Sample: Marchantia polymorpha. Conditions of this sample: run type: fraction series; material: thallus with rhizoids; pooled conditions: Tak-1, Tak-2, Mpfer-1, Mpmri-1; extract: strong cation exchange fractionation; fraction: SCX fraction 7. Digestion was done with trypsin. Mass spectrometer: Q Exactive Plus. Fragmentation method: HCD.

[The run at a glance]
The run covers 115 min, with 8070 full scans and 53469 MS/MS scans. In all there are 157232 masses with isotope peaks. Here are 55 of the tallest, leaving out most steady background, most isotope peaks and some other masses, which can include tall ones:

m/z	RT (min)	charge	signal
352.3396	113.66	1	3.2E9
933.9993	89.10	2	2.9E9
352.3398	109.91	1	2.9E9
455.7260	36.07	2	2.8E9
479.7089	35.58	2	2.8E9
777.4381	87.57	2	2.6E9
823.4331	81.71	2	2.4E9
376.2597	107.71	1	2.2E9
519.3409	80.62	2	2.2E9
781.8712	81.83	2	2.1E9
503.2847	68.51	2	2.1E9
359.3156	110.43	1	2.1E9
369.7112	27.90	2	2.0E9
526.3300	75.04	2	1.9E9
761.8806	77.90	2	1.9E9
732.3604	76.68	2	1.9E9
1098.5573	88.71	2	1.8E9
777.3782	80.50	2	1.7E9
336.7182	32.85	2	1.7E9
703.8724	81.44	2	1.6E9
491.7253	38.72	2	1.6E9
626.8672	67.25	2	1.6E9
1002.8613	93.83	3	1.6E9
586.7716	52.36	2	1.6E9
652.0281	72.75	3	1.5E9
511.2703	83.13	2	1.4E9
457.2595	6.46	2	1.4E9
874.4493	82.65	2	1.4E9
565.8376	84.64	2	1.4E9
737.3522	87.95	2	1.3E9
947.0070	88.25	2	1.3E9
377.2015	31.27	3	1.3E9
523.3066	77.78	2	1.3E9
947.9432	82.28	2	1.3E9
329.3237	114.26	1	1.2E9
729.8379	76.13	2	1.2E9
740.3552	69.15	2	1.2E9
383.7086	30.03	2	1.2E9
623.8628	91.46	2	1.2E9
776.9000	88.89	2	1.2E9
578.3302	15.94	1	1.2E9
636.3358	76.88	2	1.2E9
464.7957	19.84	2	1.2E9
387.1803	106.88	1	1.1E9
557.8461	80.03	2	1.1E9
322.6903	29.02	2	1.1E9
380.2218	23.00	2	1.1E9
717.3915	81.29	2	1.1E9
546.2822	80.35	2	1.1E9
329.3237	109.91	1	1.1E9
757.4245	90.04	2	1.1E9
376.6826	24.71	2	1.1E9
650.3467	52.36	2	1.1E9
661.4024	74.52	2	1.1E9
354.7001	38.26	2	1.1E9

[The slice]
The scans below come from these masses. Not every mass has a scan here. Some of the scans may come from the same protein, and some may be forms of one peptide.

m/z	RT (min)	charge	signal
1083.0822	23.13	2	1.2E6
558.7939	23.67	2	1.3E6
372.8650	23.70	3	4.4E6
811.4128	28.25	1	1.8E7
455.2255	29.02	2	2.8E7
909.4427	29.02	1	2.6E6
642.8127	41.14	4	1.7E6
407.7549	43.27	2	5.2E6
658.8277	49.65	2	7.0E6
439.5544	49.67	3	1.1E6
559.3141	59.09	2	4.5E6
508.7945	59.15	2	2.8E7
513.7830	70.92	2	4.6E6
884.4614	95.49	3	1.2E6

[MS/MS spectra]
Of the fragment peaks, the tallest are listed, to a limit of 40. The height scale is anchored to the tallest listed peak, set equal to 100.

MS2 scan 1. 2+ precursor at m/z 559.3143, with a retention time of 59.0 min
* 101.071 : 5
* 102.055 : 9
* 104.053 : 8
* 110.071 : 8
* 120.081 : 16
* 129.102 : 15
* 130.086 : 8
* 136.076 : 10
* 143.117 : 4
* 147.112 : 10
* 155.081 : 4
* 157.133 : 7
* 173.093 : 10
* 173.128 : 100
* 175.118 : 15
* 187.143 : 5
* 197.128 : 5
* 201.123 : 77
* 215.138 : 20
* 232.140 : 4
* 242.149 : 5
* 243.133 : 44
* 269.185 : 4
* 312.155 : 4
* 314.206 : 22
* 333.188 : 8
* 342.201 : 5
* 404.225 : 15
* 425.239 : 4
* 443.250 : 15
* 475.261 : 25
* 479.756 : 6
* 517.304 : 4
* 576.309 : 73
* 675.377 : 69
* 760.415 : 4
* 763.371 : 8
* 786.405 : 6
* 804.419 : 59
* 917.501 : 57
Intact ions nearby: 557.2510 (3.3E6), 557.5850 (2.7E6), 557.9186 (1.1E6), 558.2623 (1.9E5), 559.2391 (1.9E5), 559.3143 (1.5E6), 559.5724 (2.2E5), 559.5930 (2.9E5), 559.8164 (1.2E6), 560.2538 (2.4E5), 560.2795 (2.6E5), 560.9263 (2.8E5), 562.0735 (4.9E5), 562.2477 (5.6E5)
Explained peaks: y_1 +R 175.12, y_2 +G 232.14, y_3 +T 333.19, y_4 +A 404.23, y_5 +A 475.26, y_6 +T 576.31, y_7 +V 675.38, y_8 +E 804.42, y_9 +L 917.50, b_2 +SI 201.12, b_3 +L 314.21, b_4 +E 443.25, y_8-H2O 786.41, b_4-H2O 425.24, a_2 173.13, internal TA-H2O 155.08, internal TA 173.09, internal LE-CO 215.14, internal LE 243.13, internal LEV 342.20, imm(E) 102.06
Proposed peptides:
* SILEVTAATGR	0.99

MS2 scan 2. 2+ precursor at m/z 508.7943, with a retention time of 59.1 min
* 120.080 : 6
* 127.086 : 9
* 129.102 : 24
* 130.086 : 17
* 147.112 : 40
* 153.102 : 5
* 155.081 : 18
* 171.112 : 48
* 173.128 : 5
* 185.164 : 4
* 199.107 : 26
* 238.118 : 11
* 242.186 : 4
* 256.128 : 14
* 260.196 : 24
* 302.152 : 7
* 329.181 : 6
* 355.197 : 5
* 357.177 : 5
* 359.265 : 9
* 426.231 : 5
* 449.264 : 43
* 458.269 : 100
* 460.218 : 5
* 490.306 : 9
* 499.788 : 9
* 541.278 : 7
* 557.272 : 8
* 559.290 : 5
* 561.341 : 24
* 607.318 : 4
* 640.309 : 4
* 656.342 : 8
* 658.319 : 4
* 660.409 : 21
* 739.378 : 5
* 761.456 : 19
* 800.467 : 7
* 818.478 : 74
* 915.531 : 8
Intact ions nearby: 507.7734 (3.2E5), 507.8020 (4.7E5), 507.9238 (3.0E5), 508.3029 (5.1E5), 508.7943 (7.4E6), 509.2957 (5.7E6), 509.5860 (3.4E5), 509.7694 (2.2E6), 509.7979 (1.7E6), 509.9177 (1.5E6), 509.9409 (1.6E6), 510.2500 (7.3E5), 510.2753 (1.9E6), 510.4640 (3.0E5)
Explained peaks: y_1 +K 147.11, y_2 +L 260.20, y_3 +V 359.27, y_4 +M 490.31, y_5 +A 561.34, y_6 +V 660.41, y_7 +T 761.46, y_8 +G 818.48, y_9 +P 915.53, y_9++ 458.27, b_2 +TP 199.11, b_3 +G 256.13, b_4 +T 357.18, b_7 +VAM 658.32, y_1-H2O 129.10, y_1-NH3 130.09, y_2-H2O 242.19, y_8-H2O 800.47, y_9-H2O++ 449.26, b_3-H2O 238.12, b_7-H2O 640.31, b_8-H2O 739.38, a_2 171.11, a_4 329.18, parent-H2O++ 499.79, internal PG-CO 127.09, internal PG 155.08, internal VAM 302.15, internal PGTV 355.20, internal PGTVA 426.23, internal PGTVAM 557.27
Proposed peptides:
* TPGTVAMVLK	0.99

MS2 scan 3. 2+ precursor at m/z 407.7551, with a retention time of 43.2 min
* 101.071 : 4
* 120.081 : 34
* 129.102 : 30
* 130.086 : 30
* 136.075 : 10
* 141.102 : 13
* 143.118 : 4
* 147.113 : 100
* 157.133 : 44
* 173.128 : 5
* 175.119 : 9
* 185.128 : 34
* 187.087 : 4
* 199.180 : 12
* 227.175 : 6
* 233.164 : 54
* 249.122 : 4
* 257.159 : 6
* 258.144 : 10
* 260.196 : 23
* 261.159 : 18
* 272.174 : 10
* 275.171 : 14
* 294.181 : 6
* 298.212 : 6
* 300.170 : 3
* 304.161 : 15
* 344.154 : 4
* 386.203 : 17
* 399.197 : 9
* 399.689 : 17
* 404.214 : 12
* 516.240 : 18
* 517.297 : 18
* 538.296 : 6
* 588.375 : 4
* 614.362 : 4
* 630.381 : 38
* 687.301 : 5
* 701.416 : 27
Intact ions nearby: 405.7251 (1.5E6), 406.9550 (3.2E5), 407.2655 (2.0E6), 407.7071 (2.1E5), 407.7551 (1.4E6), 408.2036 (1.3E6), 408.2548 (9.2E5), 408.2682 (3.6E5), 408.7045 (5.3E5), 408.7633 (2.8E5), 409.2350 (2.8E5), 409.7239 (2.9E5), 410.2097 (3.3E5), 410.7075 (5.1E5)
Explained peaks: y_1 +K 147.11, y_2 +Q 275.17, y_3 +E 404.21, y_4 +I 517.30, y_5 +L 630.38, y_6 +A 701.42, b_2 +LA 185.13, b_3 +L 298.21, y_1-H2O 129.10, y_1-NH3 130.09, y_2-H2O 257.16, y_2-NH3 258.14, y_3-H2O 386.20, a_2 157.13, internal LI-CO 199.18, internal LI 227.18, imm(Q) 101.07
Proposed peptides:
* LALIEQK	0.99

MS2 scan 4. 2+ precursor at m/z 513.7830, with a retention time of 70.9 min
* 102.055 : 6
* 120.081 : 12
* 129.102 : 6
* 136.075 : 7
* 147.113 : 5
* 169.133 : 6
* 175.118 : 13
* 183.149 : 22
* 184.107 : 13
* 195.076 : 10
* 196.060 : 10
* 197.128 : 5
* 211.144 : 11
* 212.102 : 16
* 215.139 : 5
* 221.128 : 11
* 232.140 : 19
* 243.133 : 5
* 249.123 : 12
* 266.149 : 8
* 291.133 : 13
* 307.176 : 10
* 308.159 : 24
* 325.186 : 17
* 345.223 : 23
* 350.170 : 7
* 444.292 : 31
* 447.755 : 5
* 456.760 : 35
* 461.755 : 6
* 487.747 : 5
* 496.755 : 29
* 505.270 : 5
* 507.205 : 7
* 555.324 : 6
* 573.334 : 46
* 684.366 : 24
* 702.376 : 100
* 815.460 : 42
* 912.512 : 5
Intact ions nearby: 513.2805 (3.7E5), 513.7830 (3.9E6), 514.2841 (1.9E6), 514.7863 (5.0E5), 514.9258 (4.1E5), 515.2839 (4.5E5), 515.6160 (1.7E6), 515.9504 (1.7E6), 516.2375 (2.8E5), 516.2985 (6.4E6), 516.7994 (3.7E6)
Explained peaks: y_1 +R 175.12, y_2 +G 232.14, y_3 +I 345.22, y_4 +V 444.29, y_5 +E 573.33, y_6 +E 702.38, y_7 +L 815.46, y_8 +P 912.51, y_8++ 456.76, b_2 +NP 212.10, b_3 +L 325.19, y_5-H2O 555.32, y_6-H2O 684.37, y_8-H2O++ 447.76, b_2-NH3 195.08, b_3-H2O 307.18, b_3-NH3 308.16, a_2 184.11, parent-NH3++ 505.27, internal PL-CO 183.15, internal PL 211.14, internal LE-CO 215.14, internal LE 243.13, imm(E) 102.06
Proposed peptides:
* NPLEEVIGR	0.99

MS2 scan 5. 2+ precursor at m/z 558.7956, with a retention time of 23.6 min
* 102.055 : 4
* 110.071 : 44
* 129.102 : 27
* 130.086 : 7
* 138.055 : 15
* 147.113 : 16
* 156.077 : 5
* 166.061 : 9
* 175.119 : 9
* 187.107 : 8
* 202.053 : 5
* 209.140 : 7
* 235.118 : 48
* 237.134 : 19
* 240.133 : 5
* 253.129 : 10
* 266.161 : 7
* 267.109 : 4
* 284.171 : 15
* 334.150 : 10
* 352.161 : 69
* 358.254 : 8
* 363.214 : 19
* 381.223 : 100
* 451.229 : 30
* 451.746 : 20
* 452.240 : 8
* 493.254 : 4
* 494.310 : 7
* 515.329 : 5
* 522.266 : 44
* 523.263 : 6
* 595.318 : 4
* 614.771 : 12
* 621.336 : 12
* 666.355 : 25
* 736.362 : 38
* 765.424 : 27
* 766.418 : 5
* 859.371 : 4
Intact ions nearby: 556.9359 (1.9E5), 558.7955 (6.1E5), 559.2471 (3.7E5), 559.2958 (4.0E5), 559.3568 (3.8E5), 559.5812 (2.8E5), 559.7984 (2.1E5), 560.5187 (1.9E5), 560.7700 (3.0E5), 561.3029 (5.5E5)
Explained peaks: y_1 +K 147.11, y_2 +H 284.17, y_3 +P 381.22, y_5 +VD 595.32, y_6 +A 666.36, y_7 +V 765.42, y_8++ +H 451.75, b_3 +DVH 352.16, b_4 +V 451.23, b_5 +A 522.27, b_6 +V 621.34, b_7 +D 736.36, y_1-H2O 129.10, y_1-NH3 130.09, y_2-H2O 266.16, y_3-H2O 363.21, b_3-H2O 334.15, a_2 187.11, internal VH-CO 209.14, internal PH 235.12, internal VH 237.13, imm(H) 110.07
Proposed peptides:
* DVHVAVDPHK	0.99

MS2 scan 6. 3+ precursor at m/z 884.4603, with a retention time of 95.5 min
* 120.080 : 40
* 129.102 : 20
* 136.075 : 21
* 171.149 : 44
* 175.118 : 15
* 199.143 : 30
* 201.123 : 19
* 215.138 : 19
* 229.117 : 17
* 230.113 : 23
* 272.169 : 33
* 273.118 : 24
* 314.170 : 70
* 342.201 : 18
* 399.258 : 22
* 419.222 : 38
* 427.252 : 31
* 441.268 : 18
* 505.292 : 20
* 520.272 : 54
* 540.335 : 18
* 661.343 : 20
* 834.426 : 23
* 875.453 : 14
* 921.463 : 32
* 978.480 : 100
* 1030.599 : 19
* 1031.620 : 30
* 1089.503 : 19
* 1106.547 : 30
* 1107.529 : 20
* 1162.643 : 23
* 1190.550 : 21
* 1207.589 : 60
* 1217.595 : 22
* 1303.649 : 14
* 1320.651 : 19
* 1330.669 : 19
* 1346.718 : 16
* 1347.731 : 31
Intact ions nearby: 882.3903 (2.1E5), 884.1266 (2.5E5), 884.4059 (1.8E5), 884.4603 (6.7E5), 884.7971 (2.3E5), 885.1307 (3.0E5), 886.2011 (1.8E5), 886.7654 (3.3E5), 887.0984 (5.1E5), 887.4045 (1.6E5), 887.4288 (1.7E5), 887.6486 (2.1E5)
Explained peaks: y_4 419.22, y_5 +T 520.27, y_8 +NTV 834.43, y_9 +S 921.46, y_10 +G 978.48, y_11 +Q 1106.55, y_12 +T 1207.59, y_13 +L 1320.65, b_2 +VV 199.14, b_3 +D 314.17, b_4 +I 427.25, b_5 +L 540.34, b_11 1217.60, b_12 +L 1330.67, y_1-H2O 129.10, y_11-NH3 1089.50, y_12-NH3 1190.55, y_13-NH3 1303.65, a_2 171.15, a_4 399.26, internal TV 201.12, internal LT 215.14, internal DI 229.12, internal TQ 230.11, internal QGS 273.12, internal DIL 342.20, internal VDIL 441.27, imm(F) 120.08
Proposed peptides:
* VVDILESFQEGLLTQGSNTVTGNTK as its M+1 isotope	0.99

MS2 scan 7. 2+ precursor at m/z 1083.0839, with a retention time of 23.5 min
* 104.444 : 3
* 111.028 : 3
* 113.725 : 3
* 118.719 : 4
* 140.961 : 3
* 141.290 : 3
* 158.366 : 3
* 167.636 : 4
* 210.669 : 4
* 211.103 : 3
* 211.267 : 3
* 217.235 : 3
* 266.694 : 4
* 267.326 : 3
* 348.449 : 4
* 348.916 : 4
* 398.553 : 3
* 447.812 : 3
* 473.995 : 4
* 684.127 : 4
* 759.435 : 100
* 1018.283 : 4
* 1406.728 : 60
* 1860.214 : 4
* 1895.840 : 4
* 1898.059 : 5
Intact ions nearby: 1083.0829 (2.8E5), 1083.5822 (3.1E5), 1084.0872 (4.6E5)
Explained peaks: y_12 1406.73
Proposed peptides:
* NANFAKLQAGYLFPEIGRR	0.35
* something unlisted	0.65

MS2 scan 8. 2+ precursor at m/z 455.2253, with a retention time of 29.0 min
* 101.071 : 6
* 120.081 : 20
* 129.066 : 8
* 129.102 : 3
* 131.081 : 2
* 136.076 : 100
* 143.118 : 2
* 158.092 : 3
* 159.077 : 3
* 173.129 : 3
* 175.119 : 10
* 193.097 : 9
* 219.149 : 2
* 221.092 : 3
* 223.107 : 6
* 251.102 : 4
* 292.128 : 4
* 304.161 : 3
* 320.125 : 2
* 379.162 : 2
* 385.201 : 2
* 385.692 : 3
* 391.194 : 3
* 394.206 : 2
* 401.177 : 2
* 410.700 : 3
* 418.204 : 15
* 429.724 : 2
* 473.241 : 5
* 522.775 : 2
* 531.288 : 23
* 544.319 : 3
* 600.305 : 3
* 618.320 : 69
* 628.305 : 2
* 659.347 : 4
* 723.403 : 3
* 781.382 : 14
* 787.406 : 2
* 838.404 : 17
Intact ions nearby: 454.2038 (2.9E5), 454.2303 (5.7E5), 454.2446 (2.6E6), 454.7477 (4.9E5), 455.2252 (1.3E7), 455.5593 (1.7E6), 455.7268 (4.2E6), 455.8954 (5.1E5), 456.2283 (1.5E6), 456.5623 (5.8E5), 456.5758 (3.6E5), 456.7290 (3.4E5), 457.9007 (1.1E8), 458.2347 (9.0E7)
Explained peaks: y_1 +R 175.12, y_2 +E 304.16, y_3 +N 418.20, y_4 +L 531.29, y_5 +S 618.32, y_6 +Y 781.38, y_6++ 391.19, y_7 +G 838.40, b_2 +AG 129.07, b_3 +Y 292.13, b_4 +S 379.16, y_1-NH3 158.09, y_3-NH3 401.18, y_5-H2O 600.31, y_7-H2O++ 410.70, a_2 101.07, internal GY-CO 193.10, internal GY 221.09, internal YS-CO 223.11, internal YS 251.10, imm(Y) 136.08
Proposed peptides:
* AGYSLNER	0.99

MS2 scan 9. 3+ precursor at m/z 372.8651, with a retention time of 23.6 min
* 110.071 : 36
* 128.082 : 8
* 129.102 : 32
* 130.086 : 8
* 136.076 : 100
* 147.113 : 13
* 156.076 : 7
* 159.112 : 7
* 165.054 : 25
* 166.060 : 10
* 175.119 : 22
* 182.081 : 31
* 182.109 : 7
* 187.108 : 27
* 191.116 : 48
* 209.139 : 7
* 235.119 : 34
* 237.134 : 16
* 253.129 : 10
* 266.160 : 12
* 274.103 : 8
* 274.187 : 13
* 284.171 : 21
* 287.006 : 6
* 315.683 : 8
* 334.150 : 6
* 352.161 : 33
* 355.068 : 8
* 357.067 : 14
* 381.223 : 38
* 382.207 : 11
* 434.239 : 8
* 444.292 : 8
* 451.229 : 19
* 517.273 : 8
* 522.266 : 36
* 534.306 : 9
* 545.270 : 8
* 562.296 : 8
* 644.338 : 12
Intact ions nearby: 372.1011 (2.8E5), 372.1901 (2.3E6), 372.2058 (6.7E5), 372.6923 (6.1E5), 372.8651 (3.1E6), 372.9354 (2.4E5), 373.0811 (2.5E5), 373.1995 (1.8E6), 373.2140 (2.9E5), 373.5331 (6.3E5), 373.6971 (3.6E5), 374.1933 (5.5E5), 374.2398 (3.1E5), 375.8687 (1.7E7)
The same neutral mass as scan 5, in a different charge state and at about the same time. Shared peaks include scan 5's b_3, b_4, b_5, y_1, y_2 and y_3.
Explained peaks: y_1 +K 147.11, y_2 +H 284.17, y_3 +P 381.22, y_3++ 191.12, b_3 +DVH 352.16, b_4 +V 451.23, b_5 +A 522.27, y_1-H2O 129.10, y_1-NH3 130.09, y_2-H2O 266.16, b_3-H2O 334.15, a_2 187.11, imm(H) 110.07
Proposed peptides:
* DVHVAVDPHK	0.99

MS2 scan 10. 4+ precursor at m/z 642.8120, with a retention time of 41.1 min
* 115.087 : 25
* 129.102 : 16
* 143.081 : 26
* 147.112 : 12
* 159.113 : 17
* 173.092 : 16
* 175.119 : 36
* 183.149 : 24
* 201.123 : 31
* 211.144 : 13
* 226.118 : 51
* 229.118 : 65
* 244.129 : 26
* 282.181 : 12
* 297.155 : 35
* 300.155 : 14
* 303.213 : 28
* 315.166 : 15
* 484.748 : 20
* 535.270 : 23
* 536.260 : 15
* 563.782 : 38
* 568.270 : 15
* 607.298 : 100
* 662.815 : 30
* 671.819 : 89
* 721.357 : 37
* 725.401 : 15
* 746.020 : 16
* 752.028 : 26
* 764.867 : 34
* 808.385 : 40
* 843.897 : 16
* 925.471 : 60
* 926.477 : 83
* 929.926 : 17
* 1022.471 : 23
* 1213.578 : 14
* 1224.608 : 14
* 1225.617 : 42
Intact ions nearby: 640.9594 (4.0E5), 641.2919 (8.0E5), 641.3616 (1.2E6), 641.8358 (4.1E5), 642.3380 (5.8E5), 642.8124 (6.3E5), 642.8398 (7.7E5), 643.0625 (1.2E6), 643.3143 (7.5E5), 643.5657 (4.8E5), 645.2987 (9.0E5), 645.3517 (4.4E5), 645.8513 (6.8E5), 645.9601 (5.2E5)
Explained peaks: y_1 +R 175.12, y_2 +K 303.21, y_6 725.40, y_9++ +GGE 484.75, y_10++ +T 535.27, y_11++ +G 563.78, y_12 +S 1213.58, y_12++ 607.30, y_13++ +E 671.82, y_14++ +V 721.36, y_15++ +S 764.87, y_16++ +S 808.39, y_17++ +A 843.90, y_19++ +GD 929.93, y_21++ +AN 1022.47, y_23+++ +PL 752.03, b_2 +AA 143.08, b_3 +T 244.13, b_4 +A 315.17, y_13-H2O++ 662.82, b_3-H2O 226.12, b_4-H2O 297.16, a_2 115.09, internal AT 173.09, internal PL-CO 183.15, internal VE-CO 201.12, internal PL 211.14, internal VE 229.12, internal APL 282.18, internal PLANGD 568.27
Proposed peptides:
* AATAPLANGDASSVESGTGGEHGVEKR	0.99

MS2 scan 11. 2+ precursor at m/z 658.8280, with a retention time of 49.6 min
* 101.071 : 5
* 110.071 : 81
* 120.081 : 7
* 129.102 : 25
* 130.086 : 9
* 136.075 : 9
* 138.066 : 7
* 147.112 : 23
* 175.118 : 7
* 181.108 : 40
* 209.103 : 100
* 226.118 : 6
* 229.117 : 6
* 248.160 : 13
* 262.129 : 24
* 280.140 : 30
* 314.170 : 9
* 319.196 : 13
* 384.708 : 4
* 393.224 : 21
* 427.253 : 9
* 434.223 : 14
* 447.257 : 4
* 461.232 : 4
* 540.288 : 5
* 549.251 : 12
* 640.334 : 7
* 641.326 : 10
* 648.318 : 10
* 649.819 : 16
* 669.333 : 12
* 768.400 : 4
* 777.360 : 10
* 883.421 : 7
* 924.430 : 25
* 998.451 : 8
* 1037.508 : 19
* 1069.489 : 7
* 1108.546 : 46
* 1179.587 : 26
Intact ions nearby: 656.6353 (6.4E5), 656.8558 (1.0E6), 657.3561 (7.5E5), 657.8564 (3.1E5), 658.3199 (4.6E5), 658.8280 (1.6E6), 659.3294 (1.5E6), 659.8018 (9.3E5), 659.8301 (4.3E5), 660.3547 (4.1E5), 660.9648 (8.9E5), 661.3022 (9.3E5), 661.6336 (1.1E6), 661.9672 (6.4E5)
Explained peaks: y_1 +K 147.11, y_2 +T 248.16, y_3 +A 319.20, y_4 +D 434.22, y_5 +D 549.25, y_6 +V 648.32, y_7 +E 777.36, y_8 +F 924.43, y_9 +I 1037.51, y_10 +A 1108.55, y_11 +A 1179.59, b_2 +HA 209.10, b_3 +A 280.14, b_4 +I 393.22, b_5 +F 540.29, b_6 +E 669.33, b_7 +V 768.40, b_7++ 384.71, b_8 +D 883.42, b_9 +D 998.45, b_10 +A 1069.49, y_1-H2O 129.10, y_1-NH3 130.09, b_3-H2O 262.13, a_2 181.11, parent-H2O++ 649.82, internal EV 229.12, imm(H) 110.07, imm(F) 120.08
Proposed peptides:
* HAAIFEVDDATK	0.99

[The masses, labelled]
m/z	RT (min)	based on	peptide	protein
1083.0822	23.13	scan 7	NANFAKLQAGYLFPEIGRR (only a guess)	Aminotransferase class I/classII large domain-containing protein (A0A176VK80), if the peptide is right
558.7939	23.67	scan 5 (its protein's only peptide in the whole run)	DVHVAVDPHK	U1-type domain-containing protein (A0A176VPC7) (rests on one peptide)
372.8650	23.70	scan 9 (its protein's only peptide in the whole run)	DVHVAVDPHK	U1-type domain-containing protein (A0A176VPC7) (rests on one peptide)
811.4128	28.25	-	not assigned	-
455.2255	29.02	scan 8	AGYSLNER	GrpE protein homolog (A0AAF6C1G5)
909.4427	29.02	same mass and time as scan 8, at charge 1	AGYSLNER	GrpE protein homolog (A0AAF6C1G5)
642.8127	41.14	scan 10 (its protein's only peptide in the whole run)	AATAPLANGDASSVESGTGGEHGVEKR	Uncharacterized protein (A0AAF6BQF0) (rests on one peptide)
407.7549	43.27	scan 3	LALIEQK	GrpE protein homolog (A0AAF6C1G5)
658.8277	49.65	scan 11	HAAIFEVDDATK	GrpE protein homolog (A0AAF6C1G5)
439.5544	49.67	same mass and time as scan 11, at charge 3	HAAIFEVDDATK	GrpE protein homolog (A0AAF6C1G5)
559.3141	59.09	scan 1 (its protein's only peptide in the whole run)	SILEVTAATGR	Serine/threonine-protein phosphatase 4 regulatory subunit 2 (A0A176WIB0) (rests on one peptide)
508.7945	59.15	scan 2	TPGTVAMVLK	GrpE protein homolog (A0AAF6C1G5)
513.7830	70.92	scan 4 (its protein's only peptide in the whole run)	NPLEEVIGR	CDK5RAP1-like protein (A0A176W5D9) (rests on one peptide)
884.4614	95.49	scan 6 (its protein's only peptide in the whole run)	VVDILESFQEGLLTQGSNTVTGNTK as its M+1 isotope	1-alkyl-2-acetylglycerophosphocholine esterase (A0A176WKR8) (rests on one peptide)

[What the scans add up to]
- Scans 2, 3, 8 and 11: 4 peptides of GrpE protein homolog (Mp_7g19490, A0AAF6C1G5). These scans cover residues 143-149 and 265-294 of its 309 residues.